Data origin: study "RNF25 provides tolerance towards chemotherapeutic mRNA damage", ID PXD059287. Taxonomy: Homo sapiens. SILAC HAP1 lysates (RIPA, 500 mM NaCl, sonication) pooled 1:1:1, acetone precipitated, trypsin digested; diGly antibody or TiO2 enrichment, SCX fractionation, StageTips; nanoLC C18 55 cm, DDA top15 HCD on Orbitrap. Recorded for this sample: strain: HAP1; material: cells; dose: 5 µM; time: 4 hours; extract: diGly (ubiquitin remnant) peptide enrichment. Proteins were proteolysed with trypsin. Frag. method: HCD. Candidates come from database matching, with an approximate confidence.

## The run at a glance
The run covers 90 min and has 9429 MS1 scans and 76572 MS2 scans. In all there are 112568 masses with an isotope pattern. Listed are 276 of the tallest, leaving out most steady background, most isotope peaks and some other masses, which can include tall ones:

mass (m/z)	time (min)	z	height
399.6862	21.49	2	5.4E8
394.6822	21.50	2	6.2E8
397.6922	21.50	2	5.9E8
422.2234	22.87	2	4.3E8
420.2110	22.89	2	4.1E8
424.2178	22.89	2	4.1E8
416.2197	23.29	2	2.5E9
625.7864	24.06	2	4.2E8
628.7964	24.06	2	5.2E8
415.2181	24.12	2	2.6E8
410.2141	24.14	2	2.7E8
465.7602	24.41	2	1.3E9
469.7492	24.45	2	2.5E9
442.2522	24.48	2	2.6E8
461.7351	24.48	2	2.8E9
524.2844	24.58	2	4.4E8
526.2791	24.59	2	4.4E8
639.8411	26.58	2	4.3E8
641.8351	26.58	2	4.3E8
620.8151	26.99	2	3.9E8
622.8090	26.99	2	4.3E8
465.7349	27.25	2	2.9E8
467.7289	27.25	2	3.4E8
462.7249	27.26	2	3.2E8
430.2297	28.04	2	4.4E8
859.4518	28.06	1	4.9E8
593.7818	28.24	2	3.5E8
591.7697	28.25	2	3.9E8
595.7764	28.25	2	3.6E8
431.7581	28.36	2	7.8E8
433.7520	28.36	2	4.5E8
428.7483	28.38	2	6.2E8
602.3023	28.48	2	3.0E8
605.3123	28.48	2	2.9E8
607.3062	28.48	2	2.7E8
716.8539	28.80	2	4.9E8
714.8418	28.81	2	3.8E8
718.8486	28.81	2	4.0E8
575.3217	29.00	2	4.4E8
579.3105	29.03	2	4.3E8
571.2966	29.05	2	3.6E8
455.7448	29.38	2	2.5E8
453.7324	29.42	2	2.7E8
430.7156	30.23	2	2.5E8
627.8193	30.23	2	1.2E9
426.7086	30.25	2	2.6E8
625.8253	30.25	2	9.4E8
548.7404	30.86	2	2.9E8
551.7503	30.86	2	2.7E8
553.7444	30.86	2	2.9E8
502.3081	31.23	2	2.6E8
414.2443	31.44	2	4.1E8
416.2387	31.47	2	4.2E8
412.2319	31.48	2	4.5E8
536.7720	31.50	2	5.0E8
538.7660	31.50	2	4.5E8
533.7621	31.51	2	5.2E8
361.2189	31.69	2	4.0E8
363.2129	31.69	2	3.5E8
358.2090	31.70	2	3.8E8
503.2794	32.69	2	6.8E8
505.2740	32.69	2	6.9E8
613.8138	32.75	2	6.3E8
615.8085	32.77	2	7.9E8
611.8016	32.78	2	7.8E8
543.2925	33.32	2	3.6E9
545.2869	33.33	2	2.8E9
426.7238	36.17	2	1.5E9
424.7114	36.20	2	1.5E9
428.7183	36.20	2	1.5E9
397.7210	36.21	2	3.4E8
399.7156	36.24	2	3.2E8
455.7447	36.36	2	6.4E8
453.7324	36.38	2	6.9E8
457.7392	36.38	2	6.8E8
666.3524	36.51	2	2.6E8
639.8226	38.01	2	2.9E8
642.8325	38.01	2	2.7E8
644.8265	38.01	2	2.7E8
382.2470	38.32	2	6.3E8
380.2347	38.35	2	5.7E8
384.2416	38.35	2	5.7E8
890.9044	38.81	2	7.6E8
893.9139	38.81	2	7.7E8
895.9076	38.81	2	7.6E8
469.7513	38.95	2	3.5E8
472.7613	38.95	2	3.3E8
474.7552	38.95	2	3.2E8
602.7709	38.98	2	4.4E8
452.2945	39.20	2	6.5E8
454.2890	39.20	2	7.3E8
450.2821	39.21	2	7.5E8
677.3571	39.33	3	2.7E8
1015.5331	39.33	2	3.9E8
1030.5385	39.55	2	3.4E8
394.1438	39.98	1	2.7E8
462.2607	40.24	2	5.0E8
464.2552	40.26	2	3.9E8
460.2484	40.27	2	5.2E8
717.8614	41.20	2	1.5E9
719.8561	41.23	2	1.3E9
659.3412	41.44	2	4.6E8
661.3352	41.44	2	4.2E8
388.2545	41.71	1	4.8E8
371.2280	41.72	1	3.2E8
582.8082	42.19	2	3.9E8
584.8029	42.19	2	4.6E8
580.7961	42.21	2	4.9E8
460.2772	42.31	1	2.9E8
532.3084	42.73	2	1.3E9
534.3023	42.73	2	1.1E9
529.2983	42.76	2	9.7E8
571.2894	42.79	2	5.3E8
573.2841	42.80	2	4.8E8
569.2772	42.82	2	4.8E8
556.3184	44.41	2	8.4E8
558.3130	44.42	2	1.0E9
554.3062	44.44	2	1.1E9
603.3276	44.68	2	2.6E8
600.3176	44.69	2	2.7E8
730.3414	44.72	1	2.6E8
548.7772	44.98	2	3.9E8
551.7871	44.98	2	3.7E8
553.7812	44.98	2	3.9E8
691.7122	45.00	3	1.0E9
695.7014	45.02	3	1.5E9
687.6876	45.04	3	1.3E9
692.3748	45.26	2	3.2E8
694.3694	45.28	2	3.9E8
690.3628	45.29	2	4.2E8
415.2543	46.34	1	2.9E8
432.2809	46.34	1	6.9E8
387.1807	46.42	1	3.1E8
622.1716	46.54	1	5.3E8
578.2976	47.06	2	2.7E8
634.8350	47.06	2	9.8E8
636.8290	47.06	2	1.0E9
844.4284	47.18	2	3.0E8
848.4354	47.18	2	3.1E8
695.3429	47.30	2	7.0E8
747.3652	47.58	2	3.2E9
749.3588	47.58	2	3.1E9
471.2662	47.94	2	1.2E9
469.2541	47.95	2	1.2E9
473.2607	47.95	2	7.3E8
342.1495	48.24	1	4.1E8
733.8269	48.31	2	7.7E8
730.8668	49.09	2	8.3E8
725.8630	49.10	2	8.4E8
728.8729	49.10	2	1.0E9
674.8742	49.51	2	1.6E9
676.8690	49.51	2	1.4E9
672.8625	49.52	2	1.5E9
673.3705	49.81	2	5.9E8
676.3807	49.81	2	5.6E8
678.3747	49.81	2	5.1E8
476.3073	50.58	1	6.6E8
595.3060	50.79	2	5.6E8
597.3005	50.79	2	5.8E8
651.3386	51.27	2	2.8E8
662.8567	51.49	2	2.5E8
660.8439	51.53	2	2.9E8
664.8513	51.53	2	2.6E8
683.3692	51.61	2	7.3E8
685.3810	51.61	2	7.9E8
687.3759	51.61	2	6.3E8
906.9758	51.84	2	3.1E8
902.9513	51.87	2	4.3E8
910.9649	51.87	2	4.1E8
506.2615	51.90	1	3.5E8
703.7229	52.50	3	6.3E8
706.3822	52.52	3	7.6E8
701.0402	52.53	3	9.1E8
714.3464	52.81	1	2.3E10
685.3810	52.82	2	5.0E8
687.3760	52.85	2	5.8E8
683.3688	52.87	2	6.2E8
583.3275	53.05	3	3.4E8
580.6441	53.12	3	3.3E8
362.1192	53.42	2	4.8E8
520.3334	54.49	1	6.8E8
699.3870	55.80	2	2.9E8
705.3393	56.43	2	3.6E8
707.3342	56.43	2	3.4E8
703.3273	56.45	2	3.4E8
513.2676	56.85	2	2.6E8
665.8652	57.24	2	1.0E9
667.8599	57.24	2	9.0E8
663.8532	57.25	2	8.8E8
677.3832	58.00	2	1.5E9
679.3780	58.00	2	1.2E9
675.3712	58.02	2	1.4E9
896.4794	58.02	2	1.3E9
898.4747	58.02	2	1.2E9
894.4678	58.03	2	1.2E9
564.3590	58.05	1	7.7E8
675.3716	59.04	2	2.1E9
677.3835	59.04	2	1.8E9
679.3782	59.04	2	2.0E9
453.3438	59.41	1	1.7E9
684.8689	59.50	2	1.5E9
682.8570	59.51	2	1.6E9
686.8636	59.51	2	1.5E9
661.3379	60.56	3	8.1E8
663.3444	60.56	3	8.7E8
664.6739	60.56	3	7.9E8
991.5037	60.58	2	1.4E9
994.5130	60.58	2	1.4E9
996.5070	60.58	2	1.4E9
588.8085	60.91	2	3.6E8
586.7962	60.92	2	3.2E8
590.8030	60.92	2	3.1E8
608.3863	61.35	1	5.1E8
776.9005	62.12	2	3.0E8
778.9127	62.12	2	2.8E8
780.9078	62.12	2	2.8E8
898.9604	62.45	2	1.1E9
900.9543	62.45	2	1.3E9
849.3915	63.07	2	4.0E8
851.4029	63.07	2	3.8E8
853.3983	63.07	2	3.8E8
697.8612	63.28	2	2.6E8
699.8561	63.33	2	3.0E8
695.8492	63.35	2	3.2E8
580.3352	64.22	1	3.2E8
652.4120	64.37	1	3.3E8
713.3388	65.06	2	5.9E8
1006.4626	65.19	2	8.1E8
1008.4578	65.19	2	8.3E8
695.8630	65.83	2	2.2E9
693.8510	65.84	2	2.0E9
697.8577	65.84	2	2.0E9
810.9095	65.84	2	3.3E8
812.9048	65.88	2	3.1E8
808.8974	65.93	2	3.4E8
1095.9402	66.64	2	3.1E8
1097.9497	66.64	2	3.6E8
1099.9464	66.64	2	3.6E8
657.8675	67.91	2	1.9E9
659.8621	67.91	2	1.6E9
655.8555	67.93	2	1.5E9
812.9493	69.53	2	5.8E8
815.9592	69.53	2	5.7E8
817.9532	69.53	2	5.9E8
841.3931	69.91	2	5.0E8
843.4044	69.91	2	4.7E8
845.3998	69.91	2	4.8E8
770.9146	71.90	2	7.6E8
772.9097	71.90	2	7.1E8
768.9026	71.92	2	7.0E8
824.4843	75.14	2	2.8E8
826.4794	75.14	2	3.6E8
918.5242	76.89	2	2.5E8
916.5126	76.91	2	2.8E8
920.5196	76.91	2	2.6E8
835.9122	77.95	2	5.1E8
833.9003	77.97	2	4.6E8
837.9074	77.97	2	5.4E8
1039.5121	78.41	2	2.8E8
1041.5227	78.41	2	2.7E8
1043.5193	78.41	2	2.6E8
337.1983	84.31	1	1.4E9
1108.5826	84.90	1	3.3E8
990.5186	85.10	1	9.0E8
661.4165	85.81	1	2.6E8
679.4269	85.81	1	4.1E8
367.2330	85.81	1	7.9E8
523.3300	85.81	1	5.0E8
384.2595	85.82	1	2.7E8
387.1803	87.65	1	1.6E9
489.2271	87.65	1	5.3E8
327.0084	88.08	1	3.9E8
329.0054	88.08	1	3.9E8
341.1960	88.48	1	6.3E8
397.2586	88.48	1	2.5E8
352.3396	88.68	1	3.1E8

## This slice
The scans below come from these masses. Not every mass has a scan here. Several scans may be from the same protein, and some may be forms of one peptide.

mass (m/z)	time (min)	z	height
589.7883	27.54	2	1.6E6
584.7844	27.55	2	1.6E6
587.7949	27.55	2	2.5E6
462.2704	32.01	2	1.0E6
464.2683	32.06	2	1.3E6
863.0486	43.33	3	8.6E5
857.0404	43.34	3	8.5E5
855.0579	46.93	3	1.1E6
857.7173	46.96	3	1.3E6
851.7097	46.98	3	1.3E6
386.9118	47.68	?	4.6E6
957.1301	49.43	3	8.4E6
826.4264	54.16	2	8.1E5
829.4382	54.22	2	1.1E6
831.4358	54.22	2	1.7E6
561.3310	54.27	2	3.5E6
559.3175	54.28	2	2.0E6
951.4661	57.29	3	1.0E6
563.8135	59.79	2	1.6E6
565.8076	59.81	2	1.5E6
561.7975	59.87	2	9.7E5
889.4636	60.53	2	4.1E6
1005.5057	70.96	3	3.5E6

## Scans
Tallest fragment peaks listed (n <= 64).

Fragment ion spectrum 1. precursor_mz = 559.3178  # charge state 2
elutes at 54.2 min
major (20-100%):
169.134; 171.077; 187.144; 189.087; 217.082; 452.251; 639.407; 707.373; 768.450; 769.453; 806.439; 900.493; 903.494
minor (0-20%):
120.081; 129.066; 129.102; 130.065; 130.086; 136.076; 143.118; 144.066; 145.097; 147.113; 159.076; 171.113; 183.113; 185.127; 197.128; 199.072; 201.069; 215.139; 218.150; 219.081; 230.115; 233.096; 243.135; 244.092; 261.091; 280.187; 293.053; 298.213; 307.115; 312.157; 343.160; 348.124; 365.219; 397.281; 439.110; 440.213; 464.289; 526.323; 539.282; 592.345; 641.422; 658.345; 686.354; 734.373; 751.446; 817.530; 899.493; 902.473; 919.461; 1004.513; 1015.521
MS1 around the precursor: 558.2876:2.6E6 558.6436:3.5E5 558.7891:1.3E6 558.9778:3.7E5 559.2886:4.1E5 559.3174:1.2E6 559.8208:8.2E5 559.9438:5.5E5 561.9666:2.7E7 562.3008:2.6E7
Peaks accounted for: 147.113 (y1), 218.150 (y2), 365.219 (y3), 464.289 (y4), 592.345 (y5), 707.373 (y6), 806.439 (y7), 903.494 (y8), 452.251 (y8(2+)), 215.139 (b2), 129.102 (y1-H2O), 130.086 (y1-NH3), 197.128 (b2-H2O), 187.144 (a2), 244.092 (int(DQ)), 312.157 (int(PVD)), 343.160 (int(VDQ)), 440.213 (int(PVDQ)), 539.282 (int(PVDQV)), 686.354 (int(PVDQVF)), 120.081 (imm. F)
Sequence: TLPVDQVFAK
Estimated confidence: very high, 99%
Source protein: Receptor-type tyrosine-protein phosphatase delta (PTPRD, P23468)

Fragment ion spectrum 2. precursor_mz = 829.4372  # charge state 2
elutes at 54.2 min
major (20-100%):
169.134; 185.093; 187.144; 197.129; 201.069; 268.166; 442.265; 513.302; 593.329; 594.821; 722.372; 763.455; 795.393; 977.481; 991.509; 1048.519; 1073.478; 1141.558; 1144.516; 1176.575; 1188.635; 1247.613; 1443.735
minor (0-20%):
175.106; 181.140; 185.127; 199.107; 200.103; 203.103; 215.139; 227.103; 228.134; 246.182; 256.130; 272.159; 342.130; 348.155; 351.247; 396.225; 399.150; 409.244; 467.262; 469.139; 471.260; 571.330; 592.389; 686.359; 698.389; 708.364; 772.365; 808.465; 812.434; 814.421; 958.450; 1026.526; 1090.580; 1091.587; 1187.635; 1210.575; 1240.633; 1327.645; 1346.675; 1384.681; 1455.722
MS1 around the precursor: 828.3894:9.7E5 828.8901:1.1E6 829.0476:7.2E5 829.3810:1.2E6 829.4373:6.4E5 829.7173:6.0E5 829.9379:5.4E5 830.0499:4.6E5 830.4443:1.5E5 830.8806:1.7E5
Peaks accounted for: 181.140 (y1), 571.330 (y4), 686.359 (y5), 814.421 (y6), 977.481 (y7), 1048.519 (y8), 1176.575 (y9), 1247.613 (y10), 1346.675 (y11), 1443.735 (y12), 722.372 (y12(2+)), 215.139 (b2), 197.129 (b2-H2O), 593.329 (b6-NH3), 187.144 (a2), 268.166 (int(PVA)), 396.225 (int(PVAQ)), 467.262 (int(PVAQA))
Sequence: TLPVAQAYQDNLYR[+6.0201]
Estimated confidence: very high, 99%
Source protein: Protein TANC2 (TANC2, Q9HCD6)

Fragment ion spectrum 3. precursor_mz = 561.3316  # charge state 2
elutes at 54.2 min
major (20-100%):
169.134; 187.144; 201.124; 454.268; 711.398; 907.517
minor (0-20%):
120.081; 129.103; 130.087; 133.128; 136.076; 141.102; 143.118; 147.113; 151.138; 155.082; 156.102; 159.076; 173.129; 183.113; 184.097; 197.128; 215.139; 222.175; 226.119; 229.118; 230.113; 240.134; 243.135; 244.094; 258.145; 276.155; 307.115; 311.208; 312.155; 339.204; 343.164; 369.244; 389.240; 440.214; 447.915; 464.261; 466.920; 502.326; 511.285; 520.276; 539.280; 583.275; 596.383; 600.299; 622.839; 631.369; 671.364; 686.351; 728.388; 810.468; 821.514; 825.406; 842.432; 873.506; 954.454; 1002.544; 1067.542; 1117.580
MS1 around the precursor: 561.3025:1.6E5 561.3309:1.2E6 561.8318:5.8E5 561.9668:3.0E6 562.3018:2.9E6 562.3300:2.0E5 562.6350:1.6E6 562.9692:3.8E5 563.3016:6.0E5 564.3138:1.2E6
Relative to scan 1, this peptide measures about 4.03 Da heavier. Shared peaks include scan 1's b2. Shifted by that mass: scan 1's y1 to 151.138, y2 to 222.175, y3 to 369.244, y6 to 711.398, y7 to 810.468.
Peaks accounted for: 151.138 (y1), 222.175 (y2), 369.244 (y3), 711.398 (y6), 810.468 (y7), 907.517 (y8), 454.268 (y8(2+)), 215.139 (b2), 133.128 (y1-H2O), 197.128 (b2-H2O), 187.144 (a2), 312.155 (int(PVD)), 343.164 (int(VDQ)), 440.214 (int(PVDQ)), 539.280 (int(PVDQV)), 686.351 (int(PVDQVF)), 120.081 (imm. F)
Sequence: TLPVDQVFAK[+4.0251]
Estimated confidence: very high, 99%
Source protein: Receptor-type tyrosine-protein phosphatase delta (PTPRD, P23468)

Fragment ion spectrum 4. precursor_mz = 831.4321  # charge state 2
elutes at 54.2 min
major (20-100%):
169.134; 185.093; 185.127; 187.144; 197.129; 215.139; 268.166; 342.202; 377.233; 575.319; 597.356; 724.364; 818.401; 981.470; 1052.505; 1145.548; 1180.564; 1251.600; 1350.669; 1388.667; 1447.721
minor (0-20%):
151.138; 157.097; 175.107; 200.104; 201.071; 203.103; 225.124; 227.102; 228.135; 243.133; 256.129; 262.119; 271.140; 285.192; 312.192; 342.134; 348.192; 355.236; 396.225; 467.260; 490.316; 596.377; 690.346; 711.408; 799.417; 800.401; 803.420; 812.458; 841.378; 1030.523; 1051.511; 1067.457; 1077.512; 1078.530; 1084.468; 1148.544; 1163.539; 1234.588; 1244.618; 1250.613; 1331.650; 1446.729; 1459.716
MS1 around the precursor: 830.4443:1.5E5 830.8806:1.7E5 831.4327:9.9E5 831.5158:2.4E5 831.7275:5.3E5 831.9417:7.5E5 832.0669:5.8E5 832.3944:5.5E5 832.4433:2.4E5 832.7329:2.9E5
Relative to scan 2, the neutral mass is about 3.99 Da heavier. Recurring here: scan 2's b2. Moved by the same mass: that scan's y1 to 185.127, y4 to 575.319, y5 to 690.346, y6 to 818.401, y7 to 981.470.
Peaks accounted for: 185.127 (y1), 348.192 (y2), 575.319 (y4), 690.346 (y5), 818.401 (y6), 981.470 (y7), 1052.505 (y8), 1180.564 (y9), 1251.600 (y10), 1350.669 (y11), 1447.721 (y12), 724.364 (y12(2+)), 215.139 (b2), 312.192 (b3), 800.401 (y6-H2O), 1163.539 (y9-NH3), 197.129 (b2-H2O), 1459.716 (b13-H2O), 187.144 (a2), 200.104 (int(AQ)), 228.135 (int(NL)), 268.166 (int(PVA)), 271.140 (int(AQA)), 396.225 (int(PVAQ)), 467.260 (int(PVAQA))
Sequence: TLPVAQAYQDNLYR[+10.0083]
Estimated confidence: very high, 99%
Source protein: Protein TANC2 (TANC2, Q9HCD6)

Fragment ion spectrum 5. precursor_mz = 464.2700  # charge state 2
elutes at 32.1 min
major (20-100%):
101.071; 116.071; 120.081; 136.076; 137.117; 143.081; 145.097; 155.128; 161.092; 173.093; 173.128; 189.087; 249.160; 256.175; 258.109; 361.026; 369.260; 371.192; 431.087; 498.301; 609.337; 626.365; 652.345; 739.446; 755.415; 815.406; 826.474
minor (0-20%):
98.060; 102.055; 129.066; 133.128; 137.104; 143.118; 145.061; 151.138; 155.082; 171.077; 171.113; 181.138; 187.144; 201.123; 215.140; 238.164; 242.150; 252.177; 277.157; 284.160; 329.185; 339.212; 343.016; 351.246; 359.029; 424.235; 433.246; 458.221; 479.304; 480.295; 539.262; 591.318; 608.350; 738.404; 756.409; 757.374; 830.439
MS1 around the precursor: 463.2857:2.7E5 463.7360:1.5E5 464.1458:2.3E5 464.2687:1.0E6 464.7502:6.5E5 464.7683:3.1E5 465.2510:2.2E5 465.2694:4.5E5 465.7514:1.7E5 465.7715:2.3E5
Peaks accounted for: 155.128 (y1), 256.175 (y2), 369.260 (y3), 498.301 (y4), 626.365 (y5), 739.446 (y6), 826.474 (y7), 189.087 (b2), 137.117 (y1-H2O), 238.164 (y2-H2O), 351.246 (y3-H2O), 480.295 (y4-H2O), 608.350 (y5-H2O), 609.337 (y5-NH3), 171.077 (b2-H2O), 284.160 (b3-H2O), 161.092 (a2), 329.185 (int(SLQ)), 371.192 (int(LQE)), 101.071 (imm. Q), 102.055 (imm. E)
Sequence: TSLQEITK[+8.0142]
Estimated confidence: high, 90%
Source protein: Protein TANC2 (TANC2, Q9HCD6)

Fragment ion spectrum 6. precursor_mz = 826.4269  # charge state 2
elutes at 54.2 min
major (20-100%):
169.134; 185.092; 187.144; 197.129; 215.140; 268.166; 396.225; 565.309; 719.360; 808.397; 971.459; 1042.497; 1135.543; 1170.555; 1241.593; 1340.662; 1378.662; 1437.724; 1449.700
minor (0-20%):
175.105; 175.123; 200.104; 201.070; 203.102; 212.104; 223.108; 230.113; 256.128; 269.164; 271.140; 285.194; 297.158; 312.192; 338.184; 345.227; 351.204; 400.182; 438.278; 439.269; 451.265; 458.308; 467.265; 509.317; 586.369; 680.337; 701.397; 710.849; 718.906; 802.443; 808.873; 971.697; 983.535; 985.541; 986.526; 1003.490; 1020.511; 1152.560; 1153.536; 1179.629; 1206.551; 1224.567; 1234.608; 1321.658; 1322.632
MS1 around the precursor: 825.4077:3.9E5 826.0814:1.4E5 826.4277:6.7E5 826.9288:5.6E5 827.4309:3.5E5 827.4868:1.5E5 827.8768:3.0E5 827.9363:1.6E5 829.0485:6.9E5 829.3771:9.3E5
Relative to scan 2, this peptide measures about 6.02 Da lighter. The peaks in common include that scan's b2. Shifted by that mass: that scan's y4 to 565.309, y5 to 680.337, y6 to 808.397, y7 to 971.459, y8 to 1042.497.
Peaks accounted for: 338.184 (y2), 451.265 (y3), 565.309 (y4), 680.337 (y5), 808.397 (y6), 971.459 (y7), 1042.497 (y8), 1170.555 (y9), 1241.593 (y10), 1340.662 (y11), 1437.724 (y12), 719.360 (y12(2+)), 215.140 (b2), 312.192 (b3), 1153.536 (y9-NH3), 1224.567 (y10-NH3), 710.849 (y12-NH3(2+)), 197.129 (b2-H2O), 187.144 (a2), 200.104 (int(AQ)), 268.166 (int(PVA)), 271.140 (int(AQA)), 396.225 (int(PVAQ)), 467.265 (int(PVAQA))
Sequence: TLPVAQAYQDNLYR
Estimated confidence: very high, 99%
Source protein: Protein TANC2 (TANC2, Q9HCD6)

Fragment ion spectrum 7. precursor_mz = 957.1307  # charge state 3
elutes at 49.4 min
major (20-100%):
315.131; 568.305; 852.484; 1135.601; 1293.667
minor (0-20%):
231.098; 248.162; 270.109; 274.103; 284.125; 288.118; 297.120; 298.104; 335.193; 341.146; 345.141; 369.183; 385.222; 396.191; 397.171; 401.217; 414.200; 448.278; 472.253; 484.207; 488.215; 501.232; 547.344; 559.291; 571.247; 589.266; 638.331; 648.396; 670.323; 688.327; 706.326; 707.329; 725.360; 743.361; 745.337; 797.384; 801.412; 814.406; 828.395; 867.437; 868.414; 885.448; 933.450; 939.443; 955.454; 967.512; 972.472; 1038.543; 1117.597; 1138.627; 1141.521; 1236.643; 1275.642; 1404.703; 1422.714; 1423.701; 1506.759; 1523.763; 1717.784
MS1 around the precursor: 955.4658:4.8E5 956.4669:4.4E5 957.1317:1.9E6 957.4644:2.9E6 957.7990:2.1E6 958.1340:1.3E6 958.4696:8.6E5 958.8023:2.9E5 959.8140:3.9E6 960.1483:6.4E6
Peaks accounted for: 248.162 (y2), 335.193 (y3), 448.278 (y4), 547.344 (y5), 648.396 (y6), 852.484 (y8), 967.512 (y9), 1038.543 (y10), 1135.601 (y11), 568.305 (y11(2+)), 1236.643 (y12), 1293.667 (y13), 1422.714 (y14), 1523.763 (y15), 315.131 (b3), 414.200 (b4), 501.232 (b5), 743.361 (b6), 814.406 (b7), 885.448 (b8), 972.472 (b9), 1117.597 (y11-H2O), 638.331 (y13-H2O(2+)), 1404.703 (y14-H2O), 297.120 (b3-H2O), 298.104 (b3-NH3), 396.191 (b4-H2O), 397.171 (b4-NH3), 484.207 (b5-NH3), 725.360 (b6-H2O), 797.384 (b7-NH3), 867.437 (b8-H2O), 868.414 (b8-NH3), 955.454 (b9-NH3), 1141.521 (b11-NH3), 231.098 (int(TE)), 270.109 (int(TEG-H2O)), 274.103 (int(SAD)), 284.125 (int(PAD)), 288.118 (int(TEG)), 341.146 (int(PADG)), 345.141 (int(ASAD)), 385.222 (int(K[+114.0429]AA)), 401.217 (int(SK[+114.0429]A)), 472.253 (int(SK[+114.0429]AA)), 488.215 (int(PADGF)), 589.266 (int(PADGFT))
Sequence: QGEVSK[+114.0429]AASADSTTEGTPADGFTVLSTK
Estimated confidence: very high, 99%
Source protein: Core histone macro-H2A.1 (MACROH2A1, O75367)

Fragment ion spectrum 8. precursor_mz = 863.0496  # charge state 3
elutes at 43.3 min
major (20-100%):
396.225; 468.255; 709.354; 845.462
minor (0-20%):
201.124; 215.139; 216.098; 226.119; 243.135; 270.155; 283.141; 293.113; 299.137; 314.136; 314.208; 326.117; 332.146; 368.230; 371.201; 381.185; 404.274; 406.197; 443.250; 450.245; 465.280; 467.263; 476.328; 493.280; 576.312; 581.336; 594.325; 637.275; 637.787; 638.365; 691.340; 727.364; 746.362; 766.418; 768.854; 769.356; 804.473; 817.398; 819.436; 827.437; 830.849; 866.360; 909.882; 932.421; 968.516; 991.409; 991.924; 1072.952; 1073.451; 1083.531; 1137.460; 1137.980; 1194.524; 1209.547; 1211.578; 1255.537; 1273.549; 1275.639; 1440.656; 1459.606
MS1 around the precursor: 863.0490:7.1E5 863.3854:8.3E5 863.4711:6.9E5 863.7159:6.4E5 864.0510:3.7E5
Peaks accounted for: 746.362 (y5), 817.398 (y6), 932.421 (y7), 1273.549 (y10), 637.275 (y10(2+)), 1459.606 (y12), 830.849 (y14(2+)), 866.360 (y15(2+)), 909.882 (y16(2+)), 991.409 (y17(2+)), 1072.952 (y18(2+)), 1137.460 (y19(2+)), 201.124 (b2), 314.208 (b3), 443.250 (b4), 404.274 (y3-CH4SO), 1209.547 (y10-CH4SO), 1255.537 (y10-H2O), 1073.451 (y18(2+) isotope)
Sequence: TVIEYYSASNGEPDEDAYDM[+15.9949]R[+10.0083]K[+8.0142]
Estimated confidence: high, 90%
Source protein: N-alpha-acetyltransferase 20 (NAA20, P61599)

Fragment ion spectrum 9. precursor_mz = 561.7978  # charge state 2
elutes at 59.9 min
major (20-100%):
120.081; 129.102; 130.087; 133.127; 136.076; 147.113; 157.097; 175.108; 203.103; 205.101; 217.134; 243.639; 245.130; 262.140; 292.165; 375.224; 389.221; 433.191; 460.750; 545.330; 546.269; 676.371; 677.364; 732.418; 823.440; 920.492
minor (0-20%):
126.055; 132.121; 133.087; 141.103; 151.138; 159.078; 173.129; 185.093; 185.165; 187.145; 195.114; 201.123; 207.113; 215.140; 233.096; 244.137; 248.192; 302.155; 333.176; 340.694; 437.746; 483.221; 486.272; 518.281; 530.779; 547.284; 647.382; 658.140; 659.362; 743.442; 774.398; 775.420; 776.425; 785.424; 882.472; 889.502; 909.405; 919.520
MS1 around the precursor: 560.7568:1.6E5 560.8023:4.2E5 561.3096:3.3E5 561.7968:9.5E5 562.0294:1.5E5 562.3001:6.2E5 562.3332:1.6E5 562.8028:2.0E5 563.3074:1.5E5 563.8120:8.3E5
Peaks accounted for: 147.113 (y1), 262.140 (y2), 375.224 (y3), 545.330 (y5), 676.371 (y6), 823.440 (y7), 920.492 (y8), 460.750 (y8(2+)), 203.103 (b2), 129.102 (y1-H2O), 130.087 (y1-NH3), 185.093 (b2-H2O), 175.108 (a2), 217.134 (int(PF-CO)), 245.130 (int(PF)), 302.155 (int(MGI)), 433.191 (int(PFMG)), 659.362 (int(PFMGII)), 120.081 (imm. F)
Sequence: TTPFMGIIDK
Estimated confidence: very high, 99%
Source protein: Protein TANC2 (TANC2, Q9HCD6)

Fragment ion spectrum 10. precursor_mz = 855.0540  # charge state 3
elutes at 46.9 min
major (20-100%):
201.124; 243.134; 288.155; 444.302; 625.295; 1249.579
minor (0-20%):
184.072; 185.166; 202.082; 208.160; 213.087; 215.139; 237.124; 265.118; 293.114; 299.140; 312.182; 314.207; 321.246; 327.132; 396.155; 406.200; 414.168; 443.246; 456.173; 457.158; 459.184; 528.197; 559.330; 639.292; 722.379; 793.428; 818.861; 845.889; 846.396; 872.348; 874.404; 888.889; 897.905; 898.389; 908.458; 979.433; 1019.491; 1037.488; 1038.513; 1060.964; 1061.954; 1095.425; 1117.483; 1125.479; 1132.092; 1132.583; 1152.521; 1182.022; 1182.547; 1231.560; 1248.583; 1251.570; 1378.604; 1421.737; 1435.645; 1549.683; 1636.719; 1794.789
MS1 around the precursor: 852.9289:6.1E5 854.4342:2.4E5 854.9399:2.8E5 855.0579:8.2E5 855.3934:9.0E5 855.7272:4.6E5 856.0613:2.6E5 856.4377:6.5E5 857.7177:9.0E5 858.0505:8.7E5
Relative to scan 8, the neutral mass is about 23.99 Da lighter. Shared peaks include scan 8's b2, b3 and b4. Moved by the same mass, divided by the ion's charge: scan 8's y5 to 722.379, y6 to 793.428, y10 to 1249.579, y10(2+) to 625.295, y12 to 1435.645.
Peaks accounted for: 444.302 (y3), 559.330 (y4), 722.379 (y5), 793.428 (y6), 908.458 (y7), 1037.488 (y8), 1152.521 (y9), 1249.579 (y10), 625.295 (y10(2+)), 1378.604 (y11), 1435.645 (y12), 1549.683 (y13), 1636.719 (y14), 818.861 (y14(2+)), 1794.789 (y16), 897.905 (y16(2+)), 979.433 (y17(2+)), 1060.964 (y18(2+)), 1125.479 (y19(2+)), 1182.022 (y20(2+)), 1231.560 (y21(2+)), 201.124 (b2), 314.207 (b3), 443.246 (b4), 1019.491 (y8-H2O), 888.889 (y16-H2O(2+)), 184.072 (int(SN-H2O)), 202.082 (int(SN)), 213.087 (int(PD)), 215.139 (int(IE-CO)), 243.134 (int(IE)), 265.118 (int(EY-CO)), 293.114 (int(EY)), 299.140 (int(YY-CO)), 327.132 (int(YY)), 396.155 (int(YYS-H2O)), 406.200 (int(IEY)), 414.168 (int(YYS)), 457.158 (int(PDED)), 528.197 (int(PDEDA))
Sequence: TVIEYYSASNGEPDEDAYDMR[+6.0201]K[+4.0251]
Estimated confidence: very high, 99%
Source protein: N-alpha-acetyltransferase 20 (NAA20, P61599)

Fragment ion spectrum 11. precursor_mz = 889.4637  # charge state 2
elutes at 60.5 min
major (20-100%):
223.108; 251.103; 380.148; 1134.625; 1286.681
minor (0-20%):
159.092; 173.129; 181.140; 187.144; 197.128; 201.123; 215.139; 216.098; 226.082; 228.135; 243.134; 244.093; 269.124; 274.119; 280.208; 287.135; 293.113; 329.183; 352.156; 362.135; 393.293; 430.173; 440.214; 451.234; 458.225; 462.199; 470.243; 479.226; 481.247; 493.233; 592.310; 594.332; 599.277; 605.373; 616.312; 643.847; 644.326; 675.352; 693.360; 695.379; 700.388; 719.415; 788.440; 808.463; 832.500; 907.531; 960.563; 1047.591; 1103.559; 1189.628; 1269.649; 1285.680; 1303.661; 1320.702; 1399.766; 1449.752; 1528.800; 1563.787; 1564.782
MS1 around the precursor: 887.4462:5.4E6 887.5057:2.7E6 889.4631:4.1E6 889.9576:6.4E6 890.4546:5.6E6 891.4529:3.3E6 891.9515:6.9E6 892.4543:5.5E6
Peaks accounted for: 181.140 (y1), 280.208 (y2), 393.293 (y3), 605.373 (y5), 719.415 (y6), 832.500 (y7), 960.563 (y8), 1047.591 (y9), 1134.625 (y10), 1320.702 (y11), 1449.752 (y12), 1563.787 (y13), 215.139 (b2), 329.183 (b3), 458.225 (b4), 197.128 (b2-H2O), 440.214 (b4-H2O), 187.144 (a2), 430.173 (int(NEW)), 159.092 (imm. W), 1564.782 (y13 isotope)
Sequence: TLNEWSSQINPDLVR[+6.0201]
Estimated confidence: very high, 99%
Source protein: Glutamate--cysteine ligase regulatory subunit (GCLM, P48507)

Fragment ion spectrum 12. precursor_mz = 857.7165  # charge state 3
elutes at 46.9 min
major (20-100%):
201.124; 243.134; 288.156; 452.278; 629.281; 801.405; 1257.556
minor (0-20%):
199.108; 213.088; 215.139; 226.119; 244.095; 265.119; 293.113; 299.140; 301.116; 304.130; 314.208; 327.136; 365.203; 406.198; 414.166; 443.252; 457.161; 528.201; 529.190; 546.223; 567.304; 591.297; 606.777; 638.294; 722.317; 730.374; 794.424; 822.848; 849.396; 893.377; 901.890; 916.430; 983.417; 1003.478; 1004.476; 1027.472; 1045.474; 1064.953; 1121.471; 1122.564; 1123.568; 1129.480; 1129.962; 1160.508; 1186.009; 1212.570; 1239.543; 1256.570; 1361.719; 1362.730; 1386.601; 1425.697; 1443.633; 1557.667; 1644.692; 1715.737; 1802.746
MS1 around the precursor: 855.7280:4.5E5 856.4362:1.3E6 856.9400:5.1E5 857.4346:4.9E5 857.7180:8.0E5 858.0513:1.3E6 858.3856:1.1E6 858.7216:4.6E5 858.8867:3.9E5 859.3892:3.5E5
Relative to scan 8, this peptide measures about 16.00 Da lighter. The peaks in common include scan 8's b2, b3 and b4. Moved by the same mass, divided by the ion's charge: that scan's y5 to 730.374, y6 to 801.405, y7 to 916.430, y10 to 1257.556, y10(2+) to 629.281.
Peaks accounted for: 452.278 (y3), 567.304 (y4), 730.374 (y5), 801.405 (y6), 916.430 (y7), 1045.474 (y8), 1160.508 (y9), 1257.556 (y10), 629.281 (y10(2+)), 1386.601 (y11), 1443.633 (y12), 722.317 (y12(2+)), 1557.667 (y13), 1644.692 (y14), 822.848 (y14(2+)), 1715.737 (y15), 1802.746 (y16), 901.890 (y16(2+)), 983.417 (y17(2+)), 1064.953 (y18(2+)), 1129.480 (y19(2+)), 1186.009 (y20(2+)), 201.124 (b2), 314.208 (b3), 443.252 (b4), 1027.472 (y8-H2O), 1239.543 (y10-H2O), 893.377 (y16-NH3(2+)), 213.088 (int(PD)), 215.139 (int(IE-CO)), 243.134 (int(IE)), 265.119 (int(EY-CO)), 293.113 (int(EY)), 299.140 (int(YY-CO)), 301.116 (int(NGE)), 327.136 (int(YY)), 406.198 (int(IEY)), 414.166 (int(YYS))
Sequence: TVIEYYSASNGEPDEDAYDMR[+10.0083]K[+8.0142]
Estimated confidence: very high, 99%
Source protein: N-alpha-acetyltransferase 20 (NAA20, P61599)

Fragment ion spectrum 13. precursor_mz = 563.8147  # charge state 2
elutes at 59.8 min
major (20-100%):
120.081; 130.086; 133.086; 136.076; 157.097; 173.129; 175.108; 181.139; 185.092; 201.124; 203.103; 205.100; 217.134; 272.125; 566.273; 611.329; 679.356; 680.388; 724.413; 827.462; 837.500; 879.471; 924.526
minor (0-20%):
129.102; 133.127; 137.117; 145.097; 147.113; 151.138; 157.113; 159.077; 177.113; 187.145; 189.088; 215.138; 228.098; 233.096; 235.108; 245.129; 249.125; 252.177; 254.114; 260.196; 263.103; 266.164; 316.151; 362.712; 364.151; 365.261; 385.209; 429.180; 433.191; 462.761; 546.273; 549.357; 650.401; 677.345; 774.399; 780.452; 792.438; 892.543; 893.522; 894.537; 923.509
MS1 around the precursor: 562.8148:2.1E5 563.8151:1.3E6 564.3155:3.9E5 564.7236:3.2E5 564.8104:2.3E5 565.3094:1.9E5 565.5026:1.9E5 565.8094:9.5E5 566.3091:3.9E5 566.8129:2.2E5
Relative to scan 9, this peptide measures about 4.03 Da heavier. Shared peaks include that scan's b2. Moved by the same mass, divided by the ion's charge: scan 9's y5 to 549.357, y7 to 827.462, y8 to 924.526, y8(2+) to 462.761.
Peaks accounted for: 151.138 (y1), 266.164 (y2), 549.357 (y5), 680.388 (y6), 827.462 (y7), 924.526 (y8), 462.761 (y8(2+)), 203.103 (b2), 133.127 (y1-H2O), 185.092 (b2-H2O), 175.108 (a2), 433.191 (int(PFMG)), 546.273 (int(PFMGI)), 120.081 (imm. F)
Sequence: TTPFMGIIDK[+4.0251]
Estimated confidence: high, 90%
Source protein: Protein TANC2 (TANC2, Q9HCD6)

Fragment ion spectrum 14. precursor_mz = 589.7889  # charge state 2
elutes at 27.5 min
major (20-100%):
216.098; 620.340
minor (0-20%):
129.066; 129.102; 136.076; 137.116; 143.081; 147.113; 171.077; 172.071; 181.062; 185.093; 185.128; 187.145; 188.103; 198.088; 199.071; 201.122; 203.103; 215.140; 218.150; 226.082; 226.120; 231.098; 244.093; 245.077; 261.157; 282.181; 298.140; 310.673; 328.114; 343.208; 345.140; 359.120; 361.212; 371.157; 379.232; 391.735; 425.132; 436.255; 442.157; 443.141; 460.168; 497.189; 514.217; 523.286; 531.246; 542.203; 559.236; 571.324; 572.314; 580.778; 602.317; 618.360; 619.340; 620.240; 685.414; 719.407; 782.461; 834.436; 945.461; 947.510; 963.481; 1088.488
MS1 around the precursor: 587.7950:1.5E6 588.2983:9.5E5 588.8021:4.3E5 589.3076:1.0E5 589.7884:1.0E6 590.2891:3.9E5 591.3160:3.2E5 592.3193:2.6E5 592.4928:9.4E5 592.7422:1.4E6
Peaks accounted for: 185.128 (y1), 282.181 (y2), 379.232 (y3), 436.255 (y4), 523.286 (y5), 620.340 (y6), 310.673 (y6(2+)), 719.407 (y7), 834.436 (y8), 963.481 (y9), 216.098 (b2), 345.140 (b3), 460.168 (b4), 559.236 (b5), 945.461 (y9-H2O), 198.088 (b2-H2O), 199.071 (b2-NH3), 328.114 (b3-NH3), 442.157 (b4-H2O), 443.141 (b4-NH3), 188.103 (a2), 580.778 (prec-H2O(2+)), 185.093 (int(PS)), 226.082 (int(NE-H2O)), 244.093 (int(NE)), 245.077 (int(ED)), 359.120 (int(NED))
Sequence: TNEDVPSGPPR[+10.0083]
Estimated confidence: very high, 99%
Source protein: Receptor-type tyrosine-protein phosphatase delta (PTPRD, P23468)

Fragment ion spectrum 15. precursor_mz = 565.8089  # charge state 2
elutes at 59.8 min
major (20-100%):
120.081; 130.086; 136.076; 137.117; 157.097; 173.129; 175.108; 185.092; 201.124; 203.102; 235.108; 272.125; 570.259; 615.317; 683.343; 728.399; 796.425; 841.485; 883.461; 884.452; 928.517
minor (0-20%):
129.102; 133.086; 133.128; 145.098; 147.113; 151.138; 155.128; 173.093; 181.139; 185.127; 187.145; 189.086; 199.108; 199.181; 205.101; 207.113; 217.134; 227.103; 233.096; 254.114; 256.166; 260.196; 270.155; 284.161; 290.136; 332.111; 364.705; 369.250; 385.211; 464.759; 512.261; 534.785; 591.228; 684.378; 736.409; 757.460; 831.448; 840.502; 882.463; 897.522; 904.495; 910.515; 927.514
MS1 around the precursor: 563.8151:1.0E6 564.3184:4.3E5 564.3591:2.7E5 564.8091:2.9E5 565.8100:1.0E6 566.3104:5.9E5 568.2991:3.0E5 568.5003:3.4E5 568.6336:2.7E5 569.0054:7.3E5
Relative to scan 9, this peptide measures about 8.02 Da heavier. The peaks in common include that scan's b2. Moved by the same mass, divided by the ion's charge: that scan's y2 to 270.155, y6 to 684.378, y7 to 831.448, y8 to 928.517, y8(2+) to 464.759.
Peaks accounted for: 155.128 (y1), 270.155 (y2), 684.378 (y6), 831.448 (y7), 928.517 (y8), 464.759 (y8(2+)), 203.102 (b2), 137.117 (y1-H2O), 185.092 (b2-H2O), 175.108 (a2), 120.081 (imm. F)
Sequence: TTPFMGIIDK[+8.0142]
Estimated confidence: high, 90%
Source protein: Protein TANC2 (TANC2, Q9HCD6)

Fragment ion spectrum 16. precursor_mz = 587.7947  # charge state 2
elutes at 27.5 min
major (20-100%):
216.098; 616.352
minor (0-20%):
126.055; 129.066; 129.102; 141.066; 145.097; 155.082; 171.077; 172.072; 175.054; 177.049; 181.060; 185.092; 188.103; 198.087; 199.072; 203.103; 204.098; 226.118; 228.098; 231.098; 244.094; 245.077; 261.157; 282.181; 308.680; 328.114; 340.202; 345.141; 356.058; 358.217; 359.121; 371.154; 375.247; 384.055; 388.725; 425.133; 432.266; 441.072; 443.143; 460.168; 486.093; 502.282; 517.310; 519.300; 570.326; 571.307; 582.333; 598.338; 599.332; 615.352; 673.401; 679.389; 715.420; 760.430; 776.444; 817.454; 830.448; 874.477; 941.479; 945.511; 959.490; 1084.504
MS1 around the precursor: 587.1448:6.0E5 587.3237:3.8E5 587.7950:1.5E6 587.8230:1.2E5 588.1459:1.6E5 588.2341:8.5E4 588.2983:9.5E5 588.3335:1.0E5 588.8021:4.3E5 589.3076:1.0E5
Relative to scan 14, the neutral mass is about 3.99 Da lighter. The peaks in common include scan 14's b2, b3 and b4. Shifted by that mass, divided by the ion's charge: that scan's y3 to 375.247, y4 to 432.266, y5 to 519.300, y6 to 616.352, y6(2+) to 308.680.
Peaks accounted for: 375.247 (y3), 432.266 (y4), 519.300 (y5), 616.352 (y6), 308.680 (y6(2+)), 715.420 (y7), 358.217 (y7(2+)), 830.448 (y8), 959.490 (y9), 216.098 (b2), 345.141 (b3), 460.168 (b4), 598.338 (y6-H2O), 599.332 (y6-NH3), 941.479 (y9-H2O), 198.087 (b2-H2O), 199.072 (b2-NH3), 328.114 (b3-NH3), 443.143 (b4-NH3), 188.103 (a2), 155.082 (int(GP)), 185.092 (int(PS)), 244.094 (int(NE)), 245.077 (int(ED)), 359.121 (int(NED))
Sequence: TNEDVPSGPPR[+6.0201]
Estimated confidence: very high, 99%
Source protein: Receptor-type tyrosine-protein phosphatase delta (PTPRD, P23468)

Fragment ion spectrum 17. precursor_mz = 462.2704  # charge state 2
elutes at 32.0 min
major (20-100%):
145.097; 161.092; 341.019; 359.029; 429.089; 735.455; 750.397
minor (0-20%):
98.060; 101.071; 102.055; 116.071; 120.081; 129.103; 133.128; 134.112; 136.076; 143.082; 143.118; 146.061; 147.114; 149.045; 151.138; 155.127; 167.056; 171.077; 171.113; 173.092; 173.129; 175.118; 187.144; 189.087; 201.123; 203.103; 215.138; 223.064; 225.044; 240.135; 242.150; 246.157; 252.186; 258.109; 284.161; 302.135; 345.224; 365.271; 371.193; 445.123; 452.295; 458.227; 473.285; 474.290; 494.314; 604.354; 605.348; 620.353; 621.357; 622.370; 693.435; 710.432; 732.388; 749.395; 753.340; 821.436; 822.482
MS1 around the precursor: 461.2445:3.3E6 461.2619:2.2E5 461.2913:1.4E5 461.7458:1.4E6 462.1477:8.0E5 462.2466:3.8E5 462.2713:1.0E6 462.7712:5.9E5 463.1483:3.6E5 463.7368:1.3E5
Against scan 5, this peptide measures about 4.00 Da lighter. The peaks in common include that scan's b2. Moved by the same mass: that scan's y3 to 365.271, y4 to 494.314, y5 to 622.370, y6 to 735.455, y7 to 822.482.
Peaks accounted for: 151.138 (y1), 252.186 (y2), 365.271 (y3), 494.314 (y4), 622.370 (y5), 735.455 (y6), 822.482 (y7), 189.087 (b2), 133.128 (y1-H2O), 134.112 (y1-NH3), 604.354 (y5-H2O), 605.348 (y5-NH3), 171.077 (b2-H2O), 284.161 (b3-H2O), 161.092 (a2), 371.193 (int(LQE)), 458.227 (int(SLQE)), 101.071 (imm. Q), 102.055 (imm. E)
Sequence: TSLQEITK[+4.0251]
Estimated confidence: very high, 99%
Source protein: Protein TANC2 (TANC2, Q9HCD6)

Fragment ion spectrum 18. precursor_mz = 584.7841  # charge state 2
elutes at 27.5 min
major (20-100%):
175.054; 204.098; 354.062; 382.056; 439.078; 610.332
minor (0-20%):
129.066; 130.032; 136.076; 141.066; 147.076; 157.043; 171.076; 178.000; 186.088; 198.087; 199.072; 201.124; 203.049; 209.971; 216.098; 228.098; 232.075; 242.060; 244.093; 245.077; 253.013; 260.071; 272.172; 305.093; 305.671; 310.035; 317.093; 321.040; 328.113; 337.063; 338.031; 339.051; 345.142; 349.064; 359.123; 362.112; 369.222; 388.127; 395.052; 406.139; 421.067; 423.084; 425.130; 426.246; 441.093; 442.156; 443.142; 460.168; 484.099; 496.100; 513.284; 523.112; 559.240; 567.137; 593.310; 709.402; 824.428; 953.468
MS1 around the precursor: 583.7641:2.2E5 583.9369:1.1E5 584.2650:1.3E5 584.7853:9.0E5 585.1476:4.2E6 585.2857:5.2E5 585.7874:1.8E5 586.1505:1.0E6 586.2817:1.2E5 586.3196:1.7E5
Compared with scan 16, the neutral mass is about 6.02 Da lighter. Recurring here: scan 16's b2, b3 and b4. Shifted by that mass, divided by the ion's charge: that scan's y3 to 369.222, y4 to 426.246, y5 to 513.284, y6 to 610.332, y6(2+) to 305.671.
Peaks accounted for: 272.172 (y2), 369.222 (y3), 426.246 (y4), 513.284 (y5), 610.332 (y6), 305.671 (y6(2+)), 709.402 (y7), 824.428 (y8), 953.468 (y9), 216.098 (b2), 345.142 (b3), 460.168 (b4), 559.240 (b5), 593.310 (y6-NH3), 198.087 (b2-H2O), 199.072 (b2-NH3), 328.113 (b3-NH3), 442.156 (b4-H2O), 443.142 (b4-NH3), 359.123 (int(NED))
Sequence: TNEDVPSGPPR
Estimated confidence: very high, 99%
Source protein: Receptor-type tyrosine-protein phosphatase delta (PTPRD, P23468)

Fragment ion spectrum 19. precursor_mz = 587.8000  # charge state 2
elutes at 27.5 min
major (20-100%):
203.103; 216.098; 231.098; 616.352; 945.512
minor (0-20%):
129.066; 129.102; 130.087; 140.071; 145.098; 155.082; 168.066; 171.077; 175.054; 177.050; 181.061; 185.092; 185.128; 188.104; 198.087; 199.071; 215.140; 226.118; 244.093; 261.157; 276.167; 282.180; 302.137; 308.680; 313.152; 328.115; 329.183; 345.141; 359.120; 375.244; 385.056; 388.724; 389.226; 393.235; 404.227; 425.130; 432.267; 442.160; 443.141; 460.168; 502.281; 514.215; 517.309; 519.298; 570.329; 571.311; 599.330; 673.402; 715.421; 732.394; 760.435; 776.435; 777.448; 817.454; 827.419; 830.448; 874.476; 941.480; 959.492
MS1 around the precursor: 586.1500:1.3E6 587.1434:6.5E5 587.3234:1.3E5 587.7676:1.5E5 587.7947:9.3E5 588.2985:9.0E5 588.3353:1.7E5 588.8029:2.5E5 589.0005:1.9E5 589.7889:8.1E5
The same precursor as scan 16 and at about the same time. Shared peaks include that scan's y3, y4, y5, y6, y6(2+), y7, y8 and y9.
Peaks accounted for: 375.244 (y3), 432.267 (y4), 519.298 (y5), 616.352 (y6), 308.680 (y6(2+)), 715.421 (y7), 830.448 (y8), 959.492 (y9), 216.098 (b2), 345.141 (b3), 460.168 (b4), 599.330 (y6-NH3), 941.480 (y9-H2O), 198.087 (b2-H2O), 199.071 (b2-NH3), 328.115 (b3-NH3), 442.160 (b4-H2O), 443.141 (b4-NH3), 188.104 (a2), 155.082 (int(GP)), 185.092 (int(PS)), 244.093 (int(NE)), 359.120 (int(NED))
Sequence: TNEDVPSGPPR[+6.0201]
Estimated confidence: high, 90%
Source protein: Receptor-type tyrosine-protein phosphatase delta (PTPRD, P23468)

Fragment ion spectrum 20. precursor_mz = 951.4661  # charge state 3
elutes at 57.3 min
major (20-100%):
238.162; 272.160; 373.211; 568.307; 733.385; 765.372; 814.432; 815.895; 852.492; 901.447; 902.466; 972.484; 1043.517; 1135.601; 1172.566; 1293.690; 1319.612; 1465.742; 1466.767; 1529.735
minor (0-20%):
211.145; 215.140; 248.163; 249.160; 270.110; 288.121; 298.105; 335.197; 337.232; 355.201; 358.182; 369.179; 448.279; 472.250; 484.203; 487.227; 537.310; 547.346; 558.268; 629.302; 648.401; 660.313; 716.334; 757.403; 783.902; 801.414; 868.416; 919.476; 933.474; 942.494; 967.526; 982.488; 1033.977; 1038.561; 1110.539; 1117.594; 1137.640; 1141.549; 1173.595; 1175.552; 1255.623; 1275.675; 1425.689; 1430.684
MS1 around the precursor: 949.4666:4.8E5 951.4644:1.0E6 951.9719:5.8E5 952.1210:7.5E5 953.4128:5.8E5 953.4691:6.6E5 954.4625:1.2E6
Relative to scan 7, this peptide measures about 16.99 Da lighter. Shared peaks include scan 7's y5, y6, y8, y9, y10, y11, y11(2+) and y13.
Peaks accounted for: 248.163 (y2), 335.197 (y3), 448.279 (y4), 547.346 (y5), 648.401 (y6), 852.492 (y8), 967.526 (y9), 1038.561 (y10), 1135.601 (y11), 568.307 (y11(2+)), 1293.690 (y13), 298.105 (b3), 484.203 (b5), 868.416 (b8), 1117.594 (y11-H2O), 1275.675 (y13-H2O), 270.110 (a3), 288.121 (int(TEG))
Sequence: [-17.0265]-QGEVSK[+114.0429]AASADSTTEGTPADGFTVLSTK
Estimated confidence: high, 90%
Source protein: Core histone macro-H2A.1 (MACROH2A1, O75367)

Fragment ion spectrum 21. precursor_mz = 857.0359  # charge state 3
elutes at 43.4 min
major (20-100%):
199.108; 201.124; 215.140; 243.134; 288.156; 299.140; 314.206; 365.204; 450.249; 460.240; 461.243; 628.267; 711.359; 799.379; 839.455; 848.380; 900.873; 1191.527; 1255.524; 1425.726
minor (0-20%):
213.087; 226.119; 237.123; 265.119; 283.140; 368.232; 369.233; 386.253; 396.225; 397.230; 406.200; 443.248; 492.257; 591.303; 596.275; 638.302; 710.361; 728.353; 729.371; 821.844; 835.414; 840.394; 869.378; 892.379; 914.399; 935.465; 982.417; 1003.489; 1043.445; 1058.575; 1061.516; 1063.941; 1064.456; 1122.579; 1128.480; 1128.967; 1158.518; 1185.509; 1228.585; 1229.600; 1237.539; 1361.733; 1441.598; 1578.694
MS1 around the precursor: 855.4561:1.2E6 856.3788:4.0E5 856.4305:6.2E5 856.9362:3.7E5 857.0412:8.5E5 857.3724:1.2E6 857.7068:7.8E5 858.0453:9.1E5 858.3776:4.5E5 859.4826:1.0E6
Relative to scan 8, the neutral mass is about 18.04 Da lighter. Shared peaks include scan 8's b2, b3 and b4. Shifted by that mass, divided by the ion's charge: that scan's y7 to 914.399, y10 to 1255.524, y10(2+) to 628.267, y14(2+) to 821.844, y16(2+) to 900.873.
Peaks accounted for: 450.249 (y3), 283.140 (y4(2+)), 728.353 (y5), 799.379 (y6), 914.399 (y7), 1043.445 (y8), 1255.524 (y10), 628.267 (y10(2+)), 1441.598 (y12), 821.844 (y14(2+)), 900.873 (y16(2+)), 982.417 (y17(2+)), 1063.941 (y18(2+)), 201.124 (b2), 314.206 (b3), 443.248 (b4), 386.253 (y3-CH4SO), 1191.527 (y10-CH4SO), 1237.539 (y10-H2O), 406.200 (int(IEY))
Sequence: TVIEYYSASNGEPDEDAYDM[+15.9949]RK
Estimated confidence: very high, 99%
Source protein: N-alpha-acetyltransferase 20 (NAA20, P61599)

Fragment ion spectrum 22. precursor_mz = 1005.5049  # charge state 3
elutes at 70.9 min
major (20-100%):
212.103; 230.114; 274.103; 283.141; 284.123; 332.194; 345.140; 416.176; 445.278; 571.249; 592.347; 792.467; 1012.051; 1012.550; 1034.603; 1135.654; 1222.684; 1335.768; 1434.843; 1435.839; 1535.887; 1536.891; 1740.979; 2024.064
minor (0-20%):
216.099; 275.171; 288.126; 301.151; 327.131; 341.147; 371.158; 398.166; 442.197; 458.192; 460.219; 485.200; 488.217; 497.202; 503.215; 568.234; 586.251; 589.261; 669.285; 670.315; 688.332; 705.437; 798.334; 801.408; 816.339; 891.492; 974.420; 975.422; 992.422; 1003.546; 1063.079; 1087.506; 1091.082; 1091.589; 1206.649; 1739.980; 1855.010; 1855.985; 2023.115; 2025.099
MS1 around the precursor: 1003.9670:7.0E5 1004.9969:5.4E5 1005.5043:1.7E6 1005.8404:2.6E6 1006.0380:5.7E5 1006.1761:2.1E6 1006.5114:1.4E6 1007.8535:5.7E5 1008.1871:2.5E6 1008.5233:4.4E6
Peaks accounted for: 275.171 (y2), 332.194 (y3), 445.278 (y4), 592.347 (y5), 705.437 (y6), 792.467 (y7), 1034.603 (y8), 1135.654 (y9), 1222.684 (y10), 1335.768 (y11), 1434.843 (y12), 1535.887 (y13), 1739.980 (y15), 1855.010 (y16), 2023.115 (y18), 1012.051 (y18(2+)), 1091.082 (y20(2+)), 230.114 (b3), 301.151 (b4), 416.176 (b5), 503.215 (b6), 992.422 (b11), 1003.546 (y18-NH3(2+)), 212.103 (b3-H2O), 283.141 (b4-H2O), 398.166 (b5-H2O), 485.200 (b6-H2O), 586.251 (b7-H2O), 816.339 (b9-H2O), 974.420 (b11-H2O), 274.103 (int(SAD)), 284.123 (int(PAD)), 341.147 (int(PADG)), 345.140 (int(ASAD)), 488.217 (int(PADGF)), 589.261 (int(PADGFT)), 975.422 (b11-H2O isotope), 1012.550 (y18(2+) isotope), 1091.589 (y20(2+) isotope), 1435.839 (y12 isotope), 1536.891 (y13 isotope), 1740.979 (y15 isotope)
Sequence: AASADSTTEGTPADGFTVLSTK[+114.0429]SLFLGQK
Estimated confidence: very high, 99%
Source protein: Core histone macro-H2A.1 (MACROH2A1, O75367)

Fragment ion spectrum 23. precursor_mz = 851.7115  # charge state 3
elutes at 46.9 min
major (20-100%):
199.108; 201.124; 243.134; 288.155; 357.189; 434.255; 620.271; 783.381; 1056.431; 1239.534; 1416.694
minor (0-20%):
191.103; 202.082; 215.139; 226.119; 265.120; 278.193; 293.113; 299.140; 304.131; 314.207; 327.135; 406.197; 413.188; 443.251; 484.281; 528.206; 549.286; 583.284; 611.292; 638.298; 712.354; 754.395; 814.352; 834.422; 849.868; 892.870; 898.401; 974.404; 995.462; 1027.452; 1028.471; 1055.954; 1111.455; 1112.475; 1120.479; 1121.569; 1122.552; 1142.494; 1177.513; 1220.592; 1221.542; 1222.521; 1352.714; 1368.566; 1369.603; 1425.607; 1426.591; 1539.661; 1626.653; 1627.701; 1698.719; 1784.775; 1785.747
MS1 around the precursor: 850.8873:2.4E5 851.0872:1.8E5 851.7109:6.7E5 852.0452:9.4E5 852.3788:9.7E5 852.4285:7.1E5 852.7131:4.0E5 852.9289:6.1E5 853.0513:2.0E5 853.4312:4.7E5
Against scan 21, this peptide measures about 15.97 Da lighter. The peaks in common include that scan's b2, b3 and b4. Moved by the same mass, divided by the ion's charge: that scan's y8 to 1027.452, y10 to 1239.534, y10(2+) to 620.271, y12 to 1425.607, y16(2+) to 892.870.
Peaks accounted for: 434.255 (y3), 549.286 (y4), 712.354 (y5), 783.381 (y6), 898.401 (y7), 1027.452 (y8), 1142.494 (y9), 1239.534 (y10), 620.271 (y10(2+)), 1368.566 (y11), 1425.607 (y12), 1539.661 (y13), 1626.653 (y14), 892.870 (y16(2+)), 974.404 (y17(2+)), 1055.954 (y18(2+)), 1120.479 (y19(2+)), 201.124 (b2), 314.207 (b3), 443.251 (b4), 1221.542 (y10-H2O), 1222.521 (y10-NH3), 1111.455 (y19-H2O(2+)), 202.082 (int(SN)), 215.139 (int(IE-CO)), 243.134 (int(IE)), 265.120 (int(EY-CO)), 293.113 (int(EY)), 299.140 (int(YY-CO)), 327.135 (int(YY)), 406.197 (int(IEY))
Sequence: TVIEYYSASNGEPDEDAYDMRK
Estimated confidence: very high, 99%
Source protein: N-alpha-acetyltransferase 20 (NAA20, P61599)

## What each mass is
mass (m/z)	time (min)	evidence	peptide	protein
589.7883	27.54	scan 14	TNEDVPSGPPR[+10.0083]	PTPRD
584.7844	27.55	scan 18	TNEDVPSGPPR	PTPRD
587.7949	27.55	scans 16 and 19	TNEDVPSGPPR[+6.0201]	PTPRD
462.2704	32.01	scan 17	TSLQEITK[+4.0251]	TANC2
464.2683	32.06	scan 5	TSLQEITK[+8.0142]	TANC2
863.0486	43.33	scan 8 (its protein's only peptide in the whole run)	TVIEYYSASNGEPDEDAYDM[+15.9949]R[+10.0083]K[+8.0142]	NAA20 (rests on one peptide)
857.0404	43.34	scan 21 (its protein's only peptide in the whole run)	TVIEYYSASNGEPDEDAYDM[+15.9949]RK	NAA20 (rests on one peptide)
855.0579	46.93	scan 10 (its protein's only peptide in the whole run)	TVIEYYSASNGEPDEDAYDMR[+6.0201]K[+4.0251]	NAA20 (rests on one peptide)
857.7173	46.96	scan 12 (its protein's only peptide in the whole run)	TVIEYYSASNGEPDEDAYDMR[+10.0083]K[+8.0142]	NAA20 (rests on one peptide)
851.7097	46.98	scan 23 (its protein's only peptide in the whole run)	TVIEYYSASNGEPDEDAYDMRK	NAA20 (rests on one peptide)
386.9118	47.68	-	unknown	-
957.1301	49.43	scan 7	QGEVSK[+114.0429]AASADSTTEGTPADGFTVLSTK	MACROH2A1
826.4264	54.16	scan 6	TLPVAQAYQDNLYR	TANC2
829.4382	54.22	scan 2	TLPVAQAYQDNLYR[+6.0201]	TANC2
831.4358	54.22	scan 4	TLPVAQAYQDNLYR[+10.0083]	TANC2
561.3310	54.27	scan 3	TLPVDQVFAK[+4.0251]	PTPRD
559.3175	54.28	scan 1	TLPVDQVFAK	PTPRD
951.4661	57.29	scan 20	[-17.0265]-QGEVSK[+114.0429]AASADSTTEGTPADGFTVLSTK	MACROH2A1
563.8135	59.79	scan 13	TTPFMGIIDK[+4.0251]	TANC2
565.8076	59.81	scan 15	TTPFMGIIDK[+8.0142]	TANC2
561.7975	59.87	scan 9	TTPFMGIIDK	TANC2
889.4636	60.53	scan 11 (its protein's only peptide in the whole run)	TLNEWSSQINPDLVR[+6.0201]	GCLM (rests on one peptide)
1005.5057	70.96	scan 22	AASADSTTEGTPADGFTVLSTK[+114.0429]SLFLGQK	MACROH2A1

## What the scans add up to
- Scans 1, 3, 14, 16, 18 and 19: 2 peptides of Receptor-type tyrosine-protein phosphatase delta (PTPRD, P23468). These scans cover residues 706-716 and 1013-1022 of its 1912 residues.
- Scans 2, 4, 5, 6, 9, 13, 15 and 17: 3 peptides of Protein TANC2 (TANC2, Q9HCD6). These scans cover residues 581-588, 1842-1851 and 1952-1965 of its 1990 residues.
- Scans 7, 20 and 22: 2 peptides of Core histone macro-H2A.1 (MACROH2A1, O75367). These scans cover residues 162-196 of its 369 residues.